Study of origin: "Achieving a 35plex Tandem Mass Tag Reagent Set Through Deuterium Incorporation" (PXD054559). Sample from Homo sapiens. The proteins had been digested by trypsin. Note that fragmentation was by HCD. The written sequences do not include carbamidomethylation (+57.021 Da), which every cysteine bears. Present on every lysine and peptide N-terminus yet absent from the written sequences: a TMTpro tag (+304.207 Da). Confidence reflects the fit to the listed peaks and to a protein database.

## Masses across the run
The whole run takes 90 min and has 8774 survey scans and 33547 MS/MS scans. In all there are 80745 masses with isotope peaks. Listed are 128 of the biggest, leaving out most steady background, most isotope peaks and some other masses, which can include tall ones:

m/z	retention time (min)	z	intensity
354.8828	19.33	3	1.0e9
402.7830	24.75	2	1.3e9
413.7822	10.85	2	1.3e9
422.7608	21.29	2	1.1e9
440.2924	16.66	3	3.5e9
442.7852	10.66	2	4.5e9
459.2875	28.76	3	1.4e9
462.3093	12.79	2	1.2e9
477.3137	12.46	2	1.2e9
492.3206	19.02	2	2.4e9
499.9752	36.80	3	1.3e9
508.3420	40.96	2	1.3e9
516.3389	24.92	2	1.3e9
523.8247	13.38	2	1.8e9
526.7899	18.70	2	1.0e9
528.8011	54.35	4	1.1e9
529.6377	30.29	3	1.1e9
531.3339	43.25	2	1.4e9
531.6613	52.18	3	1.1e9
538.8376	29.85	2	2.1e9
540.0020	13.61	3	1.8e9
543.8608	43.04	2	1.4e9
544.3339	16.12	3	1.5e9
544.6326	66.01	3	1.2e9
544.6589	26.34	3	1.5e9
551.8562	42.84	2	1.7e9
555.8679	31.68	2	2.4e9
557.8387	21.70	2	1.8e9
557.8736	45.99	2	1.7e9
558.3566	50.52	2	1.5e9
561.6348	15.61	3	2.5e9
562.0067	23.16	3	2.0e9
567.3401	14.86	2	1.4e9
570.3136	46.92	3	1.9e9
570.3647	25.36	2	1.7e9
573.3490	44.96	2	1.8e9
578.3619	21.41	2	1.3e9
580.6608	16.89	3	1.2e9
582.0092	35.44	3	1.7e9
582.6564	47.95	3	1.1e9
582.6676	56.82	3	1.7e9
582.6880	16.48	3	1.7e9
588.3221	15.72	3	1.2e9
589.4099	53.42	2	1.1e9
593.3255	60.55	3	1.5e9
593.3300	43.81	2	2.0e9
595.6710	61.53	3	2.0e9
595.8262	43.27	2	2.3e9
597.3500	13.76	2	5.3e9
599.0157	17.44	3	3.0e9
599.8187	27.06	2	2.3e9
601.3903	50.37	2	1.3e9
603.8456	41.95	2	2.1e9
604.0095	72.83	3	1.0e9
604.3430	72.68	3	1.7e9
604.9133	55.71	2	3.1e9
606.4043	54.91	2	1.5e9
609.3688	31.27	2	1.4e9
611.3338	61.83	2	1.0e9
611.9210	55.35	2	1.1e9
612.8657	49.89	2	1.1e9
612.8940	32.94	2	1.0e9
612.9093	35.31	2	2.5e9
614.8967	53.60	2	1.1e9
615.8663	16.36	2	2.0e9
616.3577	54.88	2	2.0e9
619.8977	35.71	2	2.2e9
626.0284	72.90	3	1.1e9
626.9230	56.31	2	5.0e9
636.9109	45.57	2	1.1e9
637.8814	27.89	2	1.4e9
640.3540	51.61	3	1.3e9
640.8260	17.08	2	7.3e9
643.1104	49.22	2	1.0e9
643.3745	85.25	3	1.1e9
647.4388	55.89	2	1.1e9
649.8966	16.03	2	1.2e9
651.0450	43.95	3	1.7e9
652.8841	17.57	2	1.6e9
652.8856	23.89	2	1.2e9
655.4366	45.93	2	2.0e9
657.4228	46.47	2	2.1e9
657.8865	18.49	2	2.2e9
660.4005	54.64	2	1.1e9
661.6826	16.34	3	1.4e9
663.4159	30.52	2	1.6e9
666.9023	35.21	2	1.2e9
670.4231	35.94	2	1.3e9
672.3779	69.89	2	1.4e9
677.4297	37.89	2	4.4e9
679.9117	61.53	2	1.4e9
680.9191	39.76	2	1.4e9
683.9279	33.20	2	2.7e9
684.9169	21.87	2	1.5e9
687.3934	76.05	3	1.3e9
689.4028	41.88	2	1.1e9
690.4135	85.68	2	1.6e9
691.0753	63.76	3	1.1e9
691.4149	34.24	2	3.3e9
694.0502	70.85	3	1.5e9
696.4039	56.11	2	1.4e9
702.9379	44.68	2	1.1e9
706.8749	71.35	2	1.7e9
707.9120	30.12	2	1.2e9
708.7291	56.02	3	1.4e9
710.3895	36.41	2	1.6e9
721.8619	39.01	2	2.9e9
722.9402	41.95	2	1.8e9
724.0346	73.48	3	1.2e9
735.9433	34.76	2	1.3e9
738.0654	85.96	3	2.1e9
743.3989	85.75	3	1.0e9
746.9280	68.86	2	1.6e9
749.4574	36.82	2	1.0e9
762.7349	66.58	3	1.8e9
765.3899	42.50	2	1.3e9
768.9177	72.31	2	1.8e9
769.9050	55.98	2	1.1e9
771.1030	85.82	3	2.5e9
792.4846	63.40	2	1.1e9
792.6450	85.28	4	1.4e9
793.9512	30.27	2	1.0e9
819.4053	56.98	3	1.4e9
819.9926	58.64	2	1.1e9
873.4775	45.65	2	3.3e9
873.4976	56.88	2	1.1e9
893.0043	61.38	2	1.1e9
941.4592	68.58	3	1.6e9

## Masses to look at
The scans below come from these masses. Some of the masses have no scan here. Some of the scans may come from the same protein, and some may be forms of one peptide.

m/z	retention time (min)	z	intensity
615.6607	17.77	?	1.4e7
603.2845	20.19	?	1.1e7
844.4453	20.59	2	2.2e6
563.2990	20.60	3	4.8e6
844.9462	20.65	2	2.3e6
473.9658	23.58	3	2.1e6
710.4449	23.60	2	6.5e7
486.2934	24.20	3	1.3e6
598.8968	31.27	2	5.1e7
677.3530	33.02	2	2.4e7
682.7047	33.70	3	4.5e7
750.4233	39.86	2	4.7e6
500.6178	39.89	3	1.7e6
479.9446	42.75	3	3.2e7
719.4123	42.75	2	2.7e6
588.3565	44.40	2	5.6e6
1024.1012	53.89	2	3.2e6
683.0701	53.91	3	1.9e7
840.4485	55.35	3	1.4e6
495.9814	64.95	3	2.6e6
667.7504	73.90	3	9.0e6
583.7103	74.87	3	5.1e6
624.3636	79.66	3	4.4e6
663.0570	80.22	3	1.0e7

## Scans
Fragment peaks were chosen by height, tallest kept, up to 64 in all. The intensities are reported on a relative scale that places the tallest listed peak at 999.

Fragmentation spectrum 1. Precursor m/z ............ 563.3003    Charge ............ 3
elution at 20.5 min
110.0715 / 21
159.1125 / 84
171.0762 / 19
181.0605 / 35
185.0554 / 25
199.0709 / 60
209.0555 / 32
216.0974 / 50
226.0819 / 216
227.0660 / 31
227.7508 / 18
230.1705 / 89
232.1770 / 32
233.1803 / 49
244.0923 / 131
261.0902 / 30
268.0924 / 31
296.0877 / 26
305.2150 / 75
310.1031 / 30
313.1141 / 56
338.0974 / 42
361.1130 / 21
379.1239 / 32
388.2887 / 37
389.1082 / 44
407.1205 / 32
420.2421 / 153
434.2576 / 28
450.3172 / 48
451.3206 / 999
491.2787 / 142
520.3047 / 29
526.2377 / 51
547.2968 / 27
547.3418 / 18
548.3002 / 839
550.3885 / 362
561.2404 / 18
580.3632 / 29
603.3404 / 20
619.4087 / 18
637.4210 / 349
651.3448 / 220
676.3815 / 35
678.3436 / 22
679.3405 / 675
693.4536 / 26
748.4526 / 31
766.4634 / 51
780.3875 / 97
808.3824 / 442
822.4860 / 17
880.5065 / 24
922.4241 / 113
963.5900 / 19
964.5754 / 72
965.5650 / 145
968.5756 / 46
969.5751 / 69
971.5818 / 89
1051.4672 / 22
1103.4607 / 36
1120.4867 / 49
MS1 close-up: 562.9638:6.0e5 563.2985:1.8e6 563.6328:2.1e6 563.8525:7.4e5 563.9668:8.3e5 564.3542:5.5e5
Assigned peaks:
internal-EN-CO	216.10
internal-EN-H2O	226.08
internal-EN	244.09
internal-ME	261.09
cleaved tag	305.22
b1	420.24
y1	451.32
b2	491.28
a3	520.30
b3	548.30
y2	550.39
y3-H2O	619.41
y3	637.42
a4	651.34
b4	679.34
y4-H2O	748.45
y4	766.46
a5	780.39
b5	808.38
y5	880.51
b6	922.42
b7	1051.47
b8-H2O	1120.49
Interpretation: DAGMENESVK - 0.99
Protein: Leucine zipper protein 1 (LUZP1, Q86V48)

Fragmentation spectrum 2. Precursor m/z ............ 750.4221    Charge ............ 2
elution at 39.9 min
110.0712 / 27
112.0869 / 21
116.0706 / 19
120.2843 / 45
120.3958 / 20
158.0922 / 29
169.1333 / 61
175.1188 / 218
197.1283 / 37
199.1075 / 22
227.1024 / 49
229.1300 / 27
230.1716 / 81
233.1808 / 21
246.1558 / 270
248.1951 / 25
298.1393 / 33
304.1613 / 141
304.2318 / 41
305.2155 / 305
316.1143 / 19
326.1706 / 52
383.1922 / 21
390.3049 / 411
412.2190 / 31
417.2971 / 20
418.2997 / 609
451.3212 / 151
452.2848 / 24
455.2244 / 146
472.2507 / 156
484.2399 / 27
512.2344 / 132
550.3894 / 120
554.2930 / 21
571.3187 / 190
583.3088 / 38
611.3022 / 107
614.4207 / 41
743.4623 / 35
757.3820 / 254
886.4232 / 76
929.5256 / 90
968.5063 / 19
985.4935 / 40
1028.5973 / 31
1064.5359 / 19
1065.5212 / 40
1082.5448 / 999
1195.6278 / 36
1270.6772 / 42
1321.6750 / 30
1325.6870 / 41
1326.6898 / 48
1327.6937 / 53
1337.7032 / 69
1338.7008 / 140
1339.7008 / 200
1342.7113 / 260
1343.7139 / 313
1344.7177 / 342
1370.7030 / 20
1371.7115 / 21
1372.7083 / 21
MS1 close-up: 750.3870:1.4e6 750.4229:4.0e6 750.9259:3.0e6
Assigned peaks:
immonium R-NH3	112.09
y1-NH3	158.09
internal-PV-CO	169.13
y1	175.12
internal-PV	197.13
internal-PE-CO	199.11
internal-PE	227.10
y2-NH3	229.13
y2	246.16
internal-PEA	298.14
cleaved tag	305.22
internal-EGE	316.11
internal-PVE	326.17
internal-PVEG	383.19
a1	390.30
b1	418.30
y4-NH3	455.22
y4	472.25
y9-H2O++	484.24
internal-PVEGE	512.23
y5-NH3	554.29
y5	571.32
internal-PVEGEV	611.30
b3	614.42
b4	743.46
y7	757.38
y8	886.42
b6	929.53
y9	985.49
b7	1028.60
y10-H2O	1064.54
y10-NH3	1065.52
y10	1082.54
Interpretation: IPVEGEVPEAR - 0.99
Protein: tRNA wybutosine-synthesizing protein 4 (LCMT2, O60294)

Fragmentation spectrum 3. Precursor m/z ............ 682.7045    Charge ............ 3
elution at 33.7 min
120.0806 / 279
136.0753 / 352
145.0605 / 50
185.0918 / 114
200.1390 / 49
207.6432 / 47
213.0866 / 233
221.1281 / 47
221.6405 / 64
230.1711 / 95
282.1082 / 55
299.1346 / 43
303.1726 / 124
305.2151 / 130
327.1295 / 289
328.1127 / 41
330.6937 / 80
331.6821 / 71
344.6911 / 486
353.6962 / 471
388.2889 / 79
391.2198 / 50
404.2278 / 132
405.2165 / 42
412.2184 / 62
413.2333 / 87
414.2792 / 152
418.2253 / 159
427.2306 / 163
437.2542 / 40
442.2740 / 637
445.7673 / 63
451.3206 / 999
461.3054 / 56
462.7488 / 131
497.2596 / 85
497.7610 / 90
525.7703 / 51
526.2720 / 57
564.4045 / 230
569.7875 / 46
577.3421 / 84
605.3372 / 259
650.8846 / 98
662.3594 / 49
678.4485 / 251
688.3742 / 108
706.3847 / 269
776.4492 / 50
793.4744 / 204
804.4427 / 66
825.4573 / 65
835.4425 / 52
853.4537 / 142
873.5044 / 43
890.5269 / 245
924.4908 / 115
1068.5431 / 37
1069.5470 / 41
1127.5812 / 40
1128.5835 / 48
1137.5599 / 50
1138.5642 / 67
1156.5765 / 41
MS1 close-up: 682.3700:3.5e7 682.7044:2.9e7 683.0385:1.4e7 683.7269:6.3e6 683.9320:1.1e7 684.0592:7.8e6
Assigned peaks:
immonium F	120.08
immonium Y	136.08
internal-SG	145.06
internal-SP	185.09
internal-PD	213.09
b1++	221.64
b2++	303.17
cleaved tag	305.22
internal-PDN	327.13
b3-H2O++	344.69
b3++	353.70
a1	414.28
b4-H2O++	418.23
b4++	427.23
y5-NH3++	437.25
b1	442.27
y5++	445.77
y1	451.32
b5++	462.75
b6-H2O++	497.26
b6-H2O++ 13C	497.76
b7-H2O++	525.77
b7-H2O++ 13C	526.27
y2	564.40
a2	577.34
b2	605.34
y3	678.45
b3-H2O	688.37
b3	706.38
y4-NH3	776.45
y4	793.47
a4	825.46
b4-H2O	835.44
b4	853.45
y5-NH3	873.50
y5	890.53
b5	924.49
b7	1068.54
b7 13C	1069.55
b8-H2O	1137.56
b8-H2O 13C	1138.56
Interpretation: HYTFASGSPDNIK with an M+1 precursor - 0.99
Protein: Pleiotropic regulator 1 (PLRG1, O43660)

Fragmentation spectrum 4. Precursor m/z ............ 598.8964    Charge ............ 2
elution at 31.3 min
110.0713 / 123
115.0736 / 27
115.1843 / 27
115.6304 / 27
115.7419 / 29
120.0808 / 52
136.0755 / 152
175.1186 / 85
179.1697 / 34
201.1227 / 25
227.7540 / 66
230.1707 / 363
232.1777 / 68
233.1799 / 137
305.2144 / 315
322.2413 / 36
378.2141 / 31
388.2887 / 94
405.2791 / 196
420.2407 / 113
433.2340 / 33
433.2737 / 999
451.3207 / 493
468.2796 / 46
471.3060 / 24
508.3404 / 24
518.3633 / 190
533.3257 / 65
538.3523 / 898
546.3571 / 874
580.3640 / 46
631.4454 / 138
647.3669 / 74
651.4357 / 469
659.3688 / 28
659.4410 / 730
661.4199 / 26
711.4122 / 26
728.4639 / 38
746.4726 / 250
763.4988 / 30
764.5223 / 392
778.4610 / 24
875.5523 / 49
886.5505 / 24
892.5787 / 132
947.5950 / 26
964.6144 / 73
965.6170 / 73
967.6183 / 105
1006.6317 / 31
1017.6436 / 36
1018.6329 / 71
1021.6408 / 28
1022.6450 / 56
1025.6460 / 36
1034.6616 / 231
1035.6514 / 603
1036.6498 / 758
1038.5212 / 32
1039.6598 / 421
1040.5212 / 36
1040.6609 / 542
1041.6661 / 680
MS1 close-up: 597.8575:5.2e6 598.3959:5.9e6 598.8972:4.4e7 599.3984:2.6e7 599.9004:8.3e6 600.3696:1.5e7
Assigned peaks:
immonium H	110.07
y1	175.12
cleaved tag	305.21
a1	405.28
b1	433.27
a2	518.36
y4	538.35
b2	546.36
a3	631.45
y5	651.44
b3	659.44
y6	764.52
Interpretation: QLILLHR - 0.70
Protein: Patatin-like phospholipase domain-containing protein 7 (PNPLA7, Q6ZV29), if the peptide is right

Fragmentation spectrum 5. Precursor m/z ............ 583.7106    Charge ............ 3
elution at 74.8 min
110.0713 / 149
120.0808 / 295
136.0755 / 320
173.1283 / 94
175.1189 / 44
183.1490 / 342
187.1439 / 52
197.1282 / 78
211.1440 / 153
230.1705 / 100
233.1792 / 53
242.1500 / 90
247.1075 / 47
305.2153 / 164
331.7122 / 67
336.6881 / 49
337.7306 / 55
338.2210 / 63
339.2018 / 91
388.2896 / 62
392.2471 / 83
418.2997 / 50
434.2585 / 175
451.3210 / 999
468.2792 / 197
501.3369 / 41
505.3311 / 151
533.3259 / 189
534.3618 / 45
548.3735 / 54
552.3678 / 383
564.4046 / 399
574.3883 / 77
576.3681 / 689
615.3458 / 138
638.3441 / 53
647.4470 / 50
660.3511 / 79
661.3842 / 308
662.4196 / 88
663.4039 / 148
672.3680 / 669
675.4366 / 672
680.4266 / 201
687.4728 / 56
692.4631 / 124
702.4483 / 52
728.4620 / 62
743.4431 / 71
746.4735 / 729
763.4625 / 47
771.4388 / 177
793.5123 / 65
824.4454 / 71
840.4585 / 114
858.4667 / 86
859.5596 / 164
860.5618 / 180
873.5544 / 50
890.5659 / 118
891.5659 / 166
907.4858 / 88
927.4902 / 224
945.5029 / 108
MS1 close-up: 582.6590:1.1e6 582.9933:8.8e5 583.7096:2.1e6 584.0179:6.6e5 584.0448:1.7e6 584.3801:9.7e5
Assigned peaks:
internal-LP-CO	183.15
internal-LP	211.14
internal-LQ	242.15
cleaved tag	305.22
y3-H2O++	331.71
internal-PLQ	339.20
b1	392.25
y1	451.32
b2	505.33
y2-H2O	534.36
a3	548.37
y2	552.37
b3	576.37
y3-H2O	662.42
y3-NH3	663.40
b4	675.44
y3	680.43
b5-H2O	728.46
b5	746.47
y4	793.51
b6	859.56
b6 13C	860.56
y5	890.57
Interpretation: SLAVALPLQTK - 0.99
Protein: Pleiotropic regulator 1 (PLRG1, O43660)

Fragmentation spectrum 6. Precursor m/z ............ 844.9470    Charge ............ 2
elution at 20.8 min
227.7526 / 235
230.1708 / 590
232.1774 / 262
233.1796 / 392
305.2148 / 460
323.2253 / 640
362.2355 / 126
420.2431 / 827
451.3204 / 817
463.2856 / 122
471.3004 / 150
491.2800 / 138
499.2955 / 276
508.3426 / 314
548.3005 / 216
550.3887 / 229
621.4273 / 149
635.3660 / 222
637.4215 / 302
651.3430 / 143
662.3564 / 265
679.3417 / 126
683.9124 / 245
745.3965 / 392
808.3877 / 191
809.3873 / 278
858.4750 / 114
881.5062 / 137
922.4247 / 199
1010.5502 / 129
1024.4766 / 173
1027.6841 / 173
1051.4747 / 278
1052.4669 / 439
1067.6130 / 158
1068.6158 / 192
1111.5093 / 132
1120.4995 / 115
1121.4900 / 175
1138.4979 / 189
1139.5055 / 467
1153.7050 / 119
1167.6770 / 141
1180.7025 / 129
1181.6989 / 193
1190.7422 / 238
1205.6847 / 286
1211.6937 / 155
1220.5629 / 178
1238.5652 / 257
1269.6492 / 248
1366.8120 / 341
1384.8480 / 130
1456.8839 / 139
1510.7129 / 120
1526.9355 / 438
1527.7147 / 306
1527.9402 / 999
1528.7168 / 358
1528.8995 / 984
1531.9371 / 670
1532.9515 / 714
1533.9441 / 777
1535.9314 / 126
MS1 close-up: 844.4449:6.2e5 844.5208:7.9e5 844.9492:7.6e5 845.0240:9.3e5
Assigned peaks:
cleaved tag	305.21
b1	420.24
y1	451.32
a2	463.29
b2	491.28
b3	548.30
y2	550.39
y3	637.42
a4	651.34
b4	679.34
b5	808.39
b5 13C	809.39
b6	922.42
b7	1051.47
b8-H2O	1120.50
b8	1138.50
b8 13C	1139.51
Interpretation: DAGMENESVK with an M+1 precursor - 0.99
Protein: Leucine zipper protein 1 (LUZP1, Q86V48)

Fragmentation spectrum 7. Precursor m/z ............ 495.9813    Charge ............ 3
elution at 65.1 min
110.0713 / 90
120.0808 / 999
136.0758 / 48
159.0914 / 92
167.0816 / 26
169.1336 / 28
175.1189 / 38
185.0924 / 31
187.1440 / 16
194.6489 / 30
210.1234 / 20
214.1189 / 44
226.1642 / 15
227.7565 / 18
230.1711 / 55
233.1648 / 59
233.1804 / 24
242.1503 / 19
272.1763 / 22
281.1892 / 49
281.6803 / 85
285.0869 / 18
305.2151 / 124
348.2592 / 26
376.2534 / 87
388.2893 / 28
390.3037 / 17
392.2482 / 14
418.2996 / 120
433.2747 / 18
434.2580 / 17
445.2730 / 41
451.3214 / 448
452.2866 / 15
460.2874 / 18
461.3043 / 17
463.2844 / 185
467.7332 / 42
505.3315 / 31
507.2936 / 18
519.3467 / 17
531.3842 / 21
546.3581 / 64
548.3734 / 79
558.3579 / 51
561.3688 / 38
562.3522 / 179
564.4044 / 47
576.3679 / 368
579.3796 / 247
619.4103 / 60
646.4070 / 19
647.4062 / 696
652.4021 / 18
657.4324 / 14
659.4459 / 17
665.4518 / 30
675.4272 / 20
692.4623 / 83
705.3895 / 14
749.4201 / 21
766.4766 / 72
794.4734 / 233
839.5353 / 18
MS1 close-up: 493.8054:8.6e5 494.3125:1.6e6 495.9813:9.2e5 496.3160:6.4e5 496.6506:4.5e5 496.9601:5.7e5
Assigned peaks:
immonium F	120.08
y1++	226.16
internal-LQ	242.15
y2-NH3++	281.68
cleaved tag	305.22
a1	348.26
b1	376.25
b2-H2O	445.27
y1	451.32
b2	463.28
a3	548.37
b3-H2O	558.36
y2-H2O	561.37
y2-NH3	562.35
b3	576.37
y2	579.38
a4	619.41
b4	647.41
y3	692.46
a5	766.48
b5	794.47
y4	839.54
Interpretation: ASLAFLQK - 0.99
Protein: Platelet-activating factor acetylhydrolase (PLA2G7, Q13093)

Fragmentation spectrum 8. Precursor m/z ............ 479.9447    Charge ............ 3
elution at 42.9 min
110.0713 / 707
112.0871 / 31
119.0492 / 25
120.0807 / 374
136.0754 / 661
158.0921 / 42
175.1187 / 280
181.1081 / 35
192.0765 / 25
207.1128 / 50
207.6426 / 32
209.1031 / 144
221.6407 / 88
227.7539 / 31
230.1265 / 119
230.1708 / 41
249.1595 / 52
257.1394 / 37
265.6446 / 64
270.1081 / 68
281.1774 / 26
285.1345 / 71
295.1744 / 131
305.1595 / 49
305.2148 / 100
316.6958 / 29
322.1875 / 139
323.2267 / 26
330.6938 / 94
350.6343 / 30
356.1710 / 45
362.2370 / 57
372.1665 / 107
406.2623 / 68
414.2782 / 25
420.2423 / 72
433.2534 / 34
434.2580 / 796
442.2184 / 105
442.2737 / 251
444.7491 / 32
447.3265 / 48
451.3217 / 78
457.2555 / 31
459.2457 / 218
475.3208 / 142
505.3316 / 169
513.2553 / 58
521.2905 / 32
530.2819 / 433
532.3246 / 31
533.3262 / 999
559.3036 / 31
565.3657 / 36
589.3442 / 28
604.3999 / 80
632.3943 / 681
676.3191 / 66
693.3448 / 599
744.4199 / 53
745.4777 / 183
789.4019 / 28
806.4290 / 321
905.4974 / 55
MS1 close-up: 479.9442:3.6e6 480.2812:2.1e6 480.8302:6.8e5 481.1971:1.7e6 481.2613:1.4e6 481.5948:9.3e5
Assigned peaks:
immonium H	110.07
immonium R-NH3	112.09
immonium F	120.08
immonium Y	136.08
y1-NH3	158.09
y1	175.12
internal-AH-CO	181.11
internal-AH	209.10
y3++	230.13
internal-HF-CO	257.14
y4++	265.64
internal-HF	285.13
y2-NH3	305.16
cleaved tag	305.21
y2	322.19
internal-AHF	356.17
internal-YAH	372.17
a1	406.26
b1	434.26
y3-NH3	442.22
y3	459.25
a2	505.33
y4-NH3	513.26
y4	530.28
b2	533.33
a3	604.40
b3	632.39
y5-NH3	676.32
y5	693.34
b4	745.48
y6-NH3	789.40
y6	806.43
y7	905.50
Interpretation: EVVLYAHFR - 0.99
Protein: Cytoplasmic tRNA 2-thiolation protein 1 (CTU1, Q7Z7A3)

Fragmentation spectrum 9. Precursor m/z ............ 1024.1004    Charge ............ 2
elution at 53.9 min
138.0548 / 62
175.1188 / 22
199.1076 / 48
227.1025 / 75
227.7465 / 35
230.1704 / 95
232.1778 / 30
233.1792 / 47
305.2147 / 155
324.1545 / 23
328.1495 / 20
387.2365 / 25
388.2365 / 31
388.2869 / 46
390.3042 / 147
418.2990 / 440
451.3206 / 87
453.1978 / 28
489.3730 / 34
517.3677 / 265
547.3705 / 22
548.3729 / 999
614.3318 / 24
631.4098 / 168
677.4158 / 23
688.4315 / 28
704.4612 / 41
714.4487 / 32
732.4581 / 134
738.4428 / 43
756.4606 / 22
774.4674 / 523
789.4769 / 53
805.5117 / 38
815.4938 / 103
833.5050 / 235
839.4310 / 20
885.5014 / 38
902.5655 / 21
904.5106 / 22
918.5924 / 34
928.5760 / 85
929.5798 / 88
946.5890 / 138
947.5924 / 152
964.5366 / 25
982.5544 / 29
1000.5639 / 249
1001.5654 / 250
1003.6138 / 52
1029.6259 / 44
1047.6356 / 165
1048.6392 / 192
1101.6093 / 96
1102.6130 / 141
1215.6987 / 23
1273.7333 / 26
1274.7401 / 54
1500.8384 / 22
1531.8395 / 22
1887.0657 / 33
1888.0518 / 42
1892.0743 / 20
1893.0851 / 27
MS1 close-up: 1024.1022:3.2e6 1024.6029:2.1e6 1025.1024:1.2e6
Assigned peaks:
internal-TP	199.11
internal-PE	227.10
cleaved tag	305.21
internal-PEP	324.15
internal-TPE	328.15
a1	390.30
b1	418.30
y1	451.32
internal-PEPE	453.20
a2	489.37
b2	517.37
y2	548.37
b3	631.41
y3	677.42
a4	704.46
b4-H2O	714.45
b4	732.46
y4-H2O	756.46
y4	774.47
a5	805.51
b5-H2O	815.49
b5	833.51
y5-H2O	885.50
a6	918.59
b6-H2O	928.58
b6-H2O 13C	929.58
b6	946.59
b6 13C	947.59
y6-H2O	982.55
y6	1000.56
y6 13C	1001.57
b7-H2O	1029.63
b7	1047.64
b7 13C	1048.64
y7	1101.61
b9	1273.73
Interpretation: LVNTTITPEPEPK - 0.99
Protein: Leucine zipper protein 1 (LUZP1, Q86V48)

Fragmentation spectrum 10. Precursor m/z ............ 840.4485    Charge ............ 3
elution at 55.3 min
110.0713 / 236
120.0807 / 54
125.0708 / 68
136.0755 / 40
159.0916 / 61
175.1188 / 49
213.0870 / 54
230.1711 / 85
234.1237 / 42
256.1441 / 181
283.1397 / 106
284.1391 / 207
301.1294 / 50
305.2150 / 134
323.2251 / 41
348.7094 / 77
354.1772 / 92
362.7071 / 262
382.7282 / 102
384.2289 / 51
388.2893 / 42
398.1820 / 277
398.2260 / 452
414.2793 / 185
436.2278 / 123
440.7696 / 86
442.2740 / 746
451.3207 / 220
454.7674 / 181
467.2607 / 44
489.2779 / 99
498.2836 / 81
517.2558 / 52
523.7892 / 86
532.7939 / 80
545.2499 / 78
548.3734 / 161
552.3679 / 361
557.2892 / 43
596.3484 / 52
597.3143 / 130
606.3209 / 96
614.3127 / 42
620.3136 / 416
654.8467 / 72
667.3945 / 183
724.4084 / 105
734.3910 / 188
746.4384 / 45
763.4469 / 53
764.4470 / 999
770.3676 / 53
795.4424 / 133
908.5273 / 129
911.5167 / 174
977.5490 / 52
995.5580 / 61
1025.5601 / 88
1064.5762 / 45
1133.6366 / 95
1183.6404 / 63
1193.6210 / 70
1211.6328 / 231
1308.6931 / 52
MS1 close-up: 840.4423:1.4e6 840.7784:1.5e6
Assigned peaks:
immonium H	110.07
immonium F	120.08
immonium W	159.09
internal-PD	213.09
internal-PW-CO	256.14
internal-PGQ	283.14
internal-PW	284.14
internal-WN	301.13
cleaved tag	305.22
internal-PGQA	354.18
b4++	362.71
y4++	382.73
internal-PWN	398.18
b5++	398.23
a1	414.28
b1	442.27
y1	451.32
b6++	454.77
internal-PGQAL	467.26
b7-H2O++	489.28
b7++	498.28
b8-H2O++	532.79
internal-PWNF	545.25
y2	552.37
b3	596.35
b9-H2O++	597.31
b9++	606.32
b10++	654.85
y3	667.39
b4	724.41
y4-H2O	746.44
y4	764.45
b5	795.44
b6	908.53
y5	911.52
b7-H2O	977.55
b7	995.56
y6	1025.56
b8-H2O	1064.58
a9	1183.64
b9-H2O	1193.62
b9	1211.63
b10	1308.69
Interpretation: HPGQALSSEPWNFPDTK - 0.99
Protein: Trimethylguanosine synthase (TGS1, Q96RS0)

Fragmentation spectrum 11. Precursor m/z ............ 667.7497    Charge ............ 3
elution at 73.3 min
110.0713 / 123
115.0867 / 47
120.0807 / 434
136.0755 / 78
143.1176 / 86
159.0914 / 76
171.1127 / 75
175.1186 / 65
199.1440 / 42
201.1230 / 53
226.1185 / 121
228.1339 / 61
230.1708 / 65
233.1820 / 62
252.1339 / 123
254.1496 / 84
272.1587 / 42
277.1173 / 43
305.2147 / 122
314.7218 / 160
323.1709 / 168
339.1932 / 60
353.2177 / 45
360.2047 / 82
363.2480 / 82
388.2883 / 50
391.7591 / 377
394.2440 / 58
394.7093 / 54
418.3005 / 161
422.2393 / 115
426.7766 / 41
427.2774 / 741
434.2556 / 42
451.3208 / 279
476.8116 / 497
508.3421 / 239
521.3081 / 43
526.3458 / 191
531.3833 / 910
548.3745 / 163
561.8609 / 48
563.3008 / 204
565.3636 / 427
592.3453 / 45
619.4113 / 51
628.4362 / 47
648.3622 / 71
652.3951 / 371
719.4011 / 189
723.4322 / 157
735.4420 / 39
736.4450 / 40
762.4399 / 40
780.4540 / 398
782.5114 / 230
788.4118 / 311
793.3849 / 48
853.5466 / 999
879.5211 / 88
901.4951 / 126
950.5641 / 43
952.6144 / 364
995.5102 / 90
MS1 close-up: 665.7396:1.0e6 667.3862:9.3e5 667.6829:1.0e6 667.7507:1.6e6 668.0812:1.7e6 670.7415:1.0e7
Assigned peaks:
internal-AV-CO	143.12
internal-AV	171.11
internal-VV	199.14
internal-PGA	226.12
internal-GAV	228.13
internal-PPG	252.13
cleaved tag	305.21
internal-PPGA	323.17
y5-H2O++	353.22
b1	418.30
internal-PPGAV	422.24
y1	451.32
y2	508.34
internal-PPGAVV	521.31
b2	531.38
y3	565.36
b3	628.44
y4	652.40
y5	723.43
y6-H2O	762.44
y6	780.45
b5	782.51
b6	853.55
y7	879.52
y8	950.56
b7	952.61
Interpretation: LLPPGAVVAVGASGGK - 0.99
Protein: Cytoplasmic tRNA 2-thiolation protein 1 (CTU1, Q7Z7A3)

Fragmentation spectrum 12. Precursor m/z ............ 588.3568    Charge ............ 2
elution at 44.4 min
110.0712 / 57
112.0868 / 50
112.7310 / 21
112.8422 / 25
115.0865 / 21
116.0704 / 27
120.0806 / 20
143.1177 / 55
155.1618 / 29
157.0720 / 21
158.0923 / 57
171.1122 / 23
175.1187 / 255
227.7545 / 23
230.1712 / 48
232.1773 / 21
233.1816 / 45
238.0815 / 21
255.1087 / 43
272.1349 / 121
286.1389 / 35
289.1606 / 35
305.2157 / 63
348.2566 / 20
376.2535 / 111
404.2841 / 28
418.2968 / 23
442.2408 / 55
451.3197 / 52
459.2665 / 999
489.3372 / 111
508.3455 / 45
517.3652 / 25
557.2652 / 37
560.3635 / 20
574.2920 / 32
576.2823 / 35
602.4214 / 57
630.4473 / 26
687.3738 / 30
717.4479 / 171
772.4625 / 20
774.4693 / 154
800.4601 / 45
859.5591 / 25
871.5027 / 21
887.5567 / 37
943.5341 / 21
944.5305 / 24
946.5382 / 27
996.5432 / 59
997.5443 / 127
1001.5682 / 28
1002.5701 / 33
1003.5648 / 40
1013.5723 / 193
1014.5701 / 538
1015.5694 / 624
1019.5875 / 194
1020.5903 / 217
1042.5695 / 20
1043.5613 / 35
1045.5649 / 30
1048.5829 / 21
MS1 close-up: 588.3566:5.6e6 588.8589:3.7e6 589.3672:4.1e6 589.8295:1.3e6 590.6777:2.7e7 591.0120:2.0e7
Assigned peaks:
immonium R-NH3	112.09
internal-GL-CO	143.12
y1-NH3	158.09
internal-GL	171.11
y1	175.12
y2-NH3	272.13
internal-LDG	286.14
y2	289.16
cleaved tag	305.22
a1	348.26
b1	376.25
y4-NH3	442.24
y4	459.27
b2	489.34
y5-NH3	557.27
y5	574.29
b3	602.42
y6	687.37
b4	717.45
b5	774.47
y7	800.46
a6	859.56
b6	887.56
Interpretation: ALLDGLNR - 0.99
Protein: Cytoplasmic tRNA 2-thiolation protein 1 (CTU1, Q7Z7A3)

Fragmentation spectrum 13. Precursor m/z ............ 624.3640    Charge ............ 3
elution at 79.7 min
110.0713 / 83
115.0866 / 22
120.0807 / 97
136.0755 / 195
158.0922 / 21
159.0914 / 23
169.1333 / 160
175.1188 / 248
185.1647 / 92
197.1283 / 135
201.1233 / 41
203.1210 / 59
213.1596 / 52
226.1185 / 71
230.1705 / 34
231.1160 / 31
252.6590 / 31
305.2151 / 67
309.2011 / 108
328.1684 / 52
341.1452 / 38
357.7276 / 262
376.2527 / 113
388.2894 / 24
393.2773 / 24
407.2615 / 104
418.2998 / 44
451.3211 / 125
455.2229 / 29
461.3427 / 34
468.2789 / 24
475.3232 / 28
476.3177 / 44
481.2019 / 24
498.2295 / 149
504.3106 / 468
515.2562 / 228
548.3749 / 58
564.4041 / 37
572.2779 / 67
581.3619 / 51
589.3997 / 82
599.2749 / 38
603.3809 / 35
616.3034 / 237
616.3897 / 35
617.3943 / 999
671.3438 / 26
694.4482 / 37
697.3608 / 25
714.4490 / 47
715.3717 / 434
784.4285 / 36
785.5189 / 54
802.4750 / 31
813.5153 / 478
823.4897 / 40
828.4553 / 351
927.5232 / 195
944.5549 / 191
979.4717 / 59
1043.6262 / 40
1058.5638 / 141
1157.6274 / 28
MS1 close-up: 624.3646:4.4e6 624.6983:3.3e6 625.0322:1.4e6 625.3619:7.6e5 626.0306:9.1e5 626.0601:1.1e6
Assigned peaks:
y1-NH3	158.09
internal-PV-CO	169.13
y1	175.12
internal-VI-CO	185.16
internal-PV	197.13
internal-VT	201.12
internal-VM-CO	203.12
internal-VI	213.16
internal-PQ	226.12
internal-VM	231.12
cleaved tag	305.22
internal-PVM	328.17
internal-PQD	341.15
b1	376.25
a2	476.32
y4-NH3	498.23
b2	504.31
y4	515.26
a3	589.40
y5-NH3	599.27
y5	616.30
b3	617.39
y6-H2O	697.36
b4	714.45
y6	715.37
a5	785.52
b5	813.52
y7	828.46
y8	927.52
b6	944.55
b7	1043.63
y9	1058.56
y10	1157.63
Interpretation: AQLPVMVIVTPQDR - 0.99
Protein: Nucleolar protein 6 (NOL6, Q9H6R4)

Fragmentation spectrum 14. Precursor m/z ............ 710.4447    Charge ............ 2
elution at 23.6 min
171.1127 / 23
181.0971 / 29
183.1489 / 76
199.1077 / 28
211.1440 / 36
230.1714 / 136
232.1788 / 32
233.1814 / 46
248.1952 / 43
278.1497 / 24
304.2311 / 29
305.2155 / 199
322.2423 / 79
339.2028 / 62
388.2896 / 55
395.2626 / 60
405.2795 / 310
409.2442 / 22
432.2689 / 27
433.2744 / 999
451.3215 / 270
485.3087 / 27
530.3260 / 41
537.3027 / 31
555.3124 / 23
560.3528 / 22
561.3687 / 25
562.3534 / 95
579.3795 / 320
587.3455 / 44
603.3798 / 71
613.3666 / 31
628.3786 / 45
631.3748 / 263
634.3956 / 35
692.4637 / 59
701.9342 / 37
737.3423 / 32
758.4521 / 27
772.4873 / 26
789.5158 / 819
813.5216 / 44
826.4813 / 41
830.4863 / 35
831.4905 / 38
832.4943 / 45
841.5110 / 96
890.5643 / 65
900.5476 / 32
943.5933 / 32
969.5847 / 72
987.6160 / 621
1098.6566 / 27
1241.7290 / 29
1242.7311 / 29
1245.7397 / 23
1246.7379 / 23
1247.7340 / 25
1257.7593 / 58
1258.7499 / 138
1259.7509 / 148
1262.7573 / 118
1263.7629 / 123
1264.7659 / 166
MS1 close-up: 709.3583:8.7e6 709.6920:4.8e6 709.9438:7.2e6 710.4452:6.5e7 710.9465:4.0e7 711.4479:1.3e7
Assigned peaks:
internal-PT-CO	171.11
internal-PT-H2O	181.10
internal-PI-CO	183.15
internal-PT	199.11
internal-PI	211.14
cleaved tag	305.22
internal-PIQ	339.20
y4++	395.26
a1	405.28
internal-PTPI	409.24
b1	433.27
y1	451.32
y6-H2O++	485.31
b2	530.33
internal-PTPIQ	537.30
y2-H2O	561.37
y2-NH3	562.35
y2	579.38
a3	603.38
b3-H2O	613.37
b3	631.37
y3	692.46
precursor-NH3++	701.93
y4-NH3	772.49
y4	789.52
a5	813.52
b5	841.51
y5	890.56
y6	987.62
Interpretation: QPTPIQK - 0.99
Protein: Probable ATP-dependent RNA helicase DDX27 (DDX27, Q96GQ7)

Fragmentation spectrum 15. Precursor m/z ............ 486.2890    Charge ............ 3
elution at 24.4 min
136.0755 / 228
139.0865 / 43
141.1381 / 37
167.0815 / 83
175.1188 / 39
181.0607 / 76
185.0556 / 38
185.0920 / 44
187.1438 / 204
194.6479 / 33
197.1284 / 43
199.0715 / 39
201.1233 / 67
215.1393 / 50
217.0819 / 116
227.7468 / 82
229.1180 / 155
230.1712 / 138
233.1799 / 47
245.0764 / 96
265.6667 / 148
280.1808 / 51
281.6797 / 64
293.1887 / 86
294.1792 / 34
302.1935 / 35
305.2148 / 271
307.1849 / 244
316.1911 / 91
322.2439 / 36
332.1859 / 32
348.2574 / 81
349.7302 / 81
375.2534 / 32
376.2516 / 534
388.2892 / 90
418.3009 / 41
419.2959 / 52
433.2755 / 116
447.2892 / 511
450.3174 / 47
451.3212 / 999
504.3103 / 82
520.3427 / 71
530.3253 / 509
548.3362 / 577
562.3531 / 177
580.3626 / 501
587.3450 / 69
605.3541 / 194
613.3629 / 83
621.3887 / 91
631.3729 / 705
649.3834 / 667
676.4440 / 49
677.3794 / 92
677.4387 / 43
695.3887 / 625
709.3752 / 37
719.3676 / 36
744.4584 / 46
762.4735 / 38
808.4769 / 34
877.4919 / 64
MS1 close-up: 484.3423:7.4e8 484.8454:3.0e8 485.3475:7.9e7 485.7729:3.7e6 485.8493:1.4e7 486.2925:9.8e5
Assigned peaks:
internal-TL-CO	187.14
internal-TL-H2O	197.13
internal-LD-CO	201.12
internal-TL	215.14
internal-DE-CO	217.08
internal-LD	229.12
internal-DE	245.08
y2-H2O++	281.68
cleaved tag	305.21
a1	348.26
b1	376.25
a2	419.30
b2	447.29
y1	451.32
a3	520.34
b3-H2O	530.33
b3	548.34
y2-H2O	562.35
y2	580.36
a4	621.39
b4-H2O	631.37
b4	649.38
y3-H2O	677.38
y3	695.39
b5-H2O	744.46
b5	762.47
y4	808.48
b6	877.49
Interpretation: AATTLDEK - 0.99
Protein: Probable ATP-dependent RNA helicase DDX27 (DDX27, Q96GQ7)

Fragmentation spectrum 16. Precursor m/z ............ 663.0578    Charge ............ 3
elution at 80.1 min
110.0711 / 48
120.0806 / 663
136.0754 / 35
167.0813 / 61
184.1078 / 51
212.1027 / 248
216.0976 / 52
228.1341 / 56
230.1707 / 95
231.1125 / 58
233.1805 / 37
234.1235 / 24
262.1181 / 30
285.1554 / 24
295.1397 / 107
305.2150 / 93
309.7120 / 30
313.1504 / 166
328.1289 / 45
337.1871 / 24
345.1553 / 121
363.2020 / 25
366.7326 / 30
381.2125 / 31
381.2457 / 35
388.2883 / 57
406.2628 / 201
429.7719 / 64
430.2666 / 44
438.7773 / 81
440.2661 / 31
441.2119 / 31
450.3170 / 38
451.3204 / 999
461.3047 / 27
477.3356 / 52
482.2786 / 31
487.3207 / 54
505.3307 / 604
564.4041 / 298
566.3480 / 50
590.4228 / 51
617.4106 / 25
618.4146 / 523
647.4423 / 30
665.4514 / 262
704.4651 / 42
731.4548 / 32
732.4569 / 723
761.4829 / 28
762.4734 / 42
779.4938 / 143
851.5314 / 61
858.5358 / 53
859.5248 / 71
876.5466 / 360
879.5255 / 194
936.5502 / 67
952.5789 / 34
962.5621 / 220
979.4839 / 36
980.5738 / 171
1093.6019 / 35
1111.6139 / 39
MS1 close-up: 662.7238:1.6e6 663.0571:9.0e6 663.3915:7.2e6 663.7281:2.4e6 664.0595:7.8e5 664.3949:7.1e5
Assigned peaks:
immonium F	120.08
internal-PN-CO	184.11
internal-PN	212.10
internal-NT	216.10
internal-IN	228.13
internal-NF-CO	234.12
internal-NF	262.12
internal-PNT-H2O	295.14
cleaved tag	305.22
internal-PNT	313.15
y4-H2O++	381.25
b1	406.26
y5-H2O++	429.77
y5-NH3++	430.27
y5++	438.78
y1	451.32
a2	477.34
b2-H2O	487.32
b2	505.33
y2	564.40
a3	590.42
b3	618.41
y3-H2O	647.44
y3	665.45
a4	704.47
b4	732.46
y4-H2O	761.48
y4-NH3	762.47
y4	779.49
a5	851.53
y5-H2O	858.54
y5-NH3	859.52
y5	876.55
b5	879.53
a6	952.58
b6-H2O	962.56
b6	980.57
b7-H2O	1093.60
b7	1111.61
Interpretation: TVINFTMPNTIK - 0.99
Protein: Probable ATP-dependent RNA helicase DDX27 (DDX27, Q96GQ7)

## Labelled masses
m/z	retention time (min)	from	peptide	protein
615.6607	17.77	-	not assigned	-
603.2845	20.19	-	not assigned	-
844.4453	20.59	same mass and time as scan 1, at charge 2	DAGMENESVK	LUZP1
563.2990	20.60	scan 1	DAGMENESVK	LUZP1
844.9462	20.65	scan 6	DAGMENESVK with an M+1 precursor	LUZP1
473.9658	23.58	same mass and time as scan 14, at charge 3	QPTPIQK	DDX27
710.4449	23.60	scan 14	QPTPIQK	DDX27
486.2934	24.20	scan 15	AATTLDEK	DDX27
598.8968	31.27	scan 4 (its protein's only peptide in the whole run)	QLILLHR (uncertain)	PNPLA7, if the peptide is right (rests on one peptide)
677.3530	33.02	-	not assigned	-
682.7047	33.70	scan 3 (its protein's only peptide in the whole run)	HYTFASGSPDNIK with an M+1 precursor	PLRG1 (rests on one peptide)
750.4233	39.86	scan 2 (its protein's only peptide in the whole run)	IPVEGEVPEAR	LCMT2 (rests on one peptide)
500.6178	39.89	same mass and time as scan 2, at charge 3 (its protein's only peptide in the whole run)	IPVEGEVPEAR	LCMT2 (rests on one peptide)
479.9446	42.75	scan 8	EVVLYAHFR	CTU1
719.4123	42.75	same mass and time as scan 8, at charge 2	EVVLYAHFR	CTU1
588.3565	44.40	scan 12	ALLDGLNR	CTU1
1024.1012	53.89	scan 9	LVNTTITPEPEPK	LUZP1
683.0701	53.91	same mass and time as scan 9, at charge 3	LVNTTITPEPEPK	LUZP1
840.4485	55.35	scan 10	HPGQALSSEPWNFPDTK	TGS1
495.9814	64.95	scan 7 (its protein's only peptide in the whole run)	ASLAFLQK	PLA2G7 (rests on one peptide)
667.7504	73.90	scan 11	LLPPGAVVAVGASGGK	CTU1
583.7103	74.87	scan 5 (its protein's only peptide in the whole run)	SLAVALPLQTK	PLRG1 (rests on one peptide)
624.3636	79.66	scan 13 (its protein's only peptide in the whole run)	AQLPVMVIVTPQDR	NOL6 (rests on one peptide)
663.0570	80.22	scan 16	TVINFTMPNTIK	DDX27

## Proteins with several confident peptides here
- Scans 1, 6 and 9: 2 peptides of Leucine zipper protein 1 (LUZP1, Q86V48). These scans cover residues 673-685 and 710-719 of its 1076 residues.
- Scans 3 and 5: 2 peptides of Pleiotropic regulator 1 (PLRG1, O43660). These scans cover residues 125-135 and 384-396 of its 514 residues.
- Scans 8, 11 and 12: 3 peptides of Cytoplasmic tRNA 2-thiolation protein 1 (CTU1, Q7Z7A3). These scans cover residues 47-62, 220-228 and 303-310 of its 348 residues.
- Scans 14, 15 and 16: 3 peptides of Probable ATP-dependent RNA helicase DDX27 (DDX27, Q96GQ7). These scans cover residues 82-89, 209-215 and 503-514 of its 765 residues.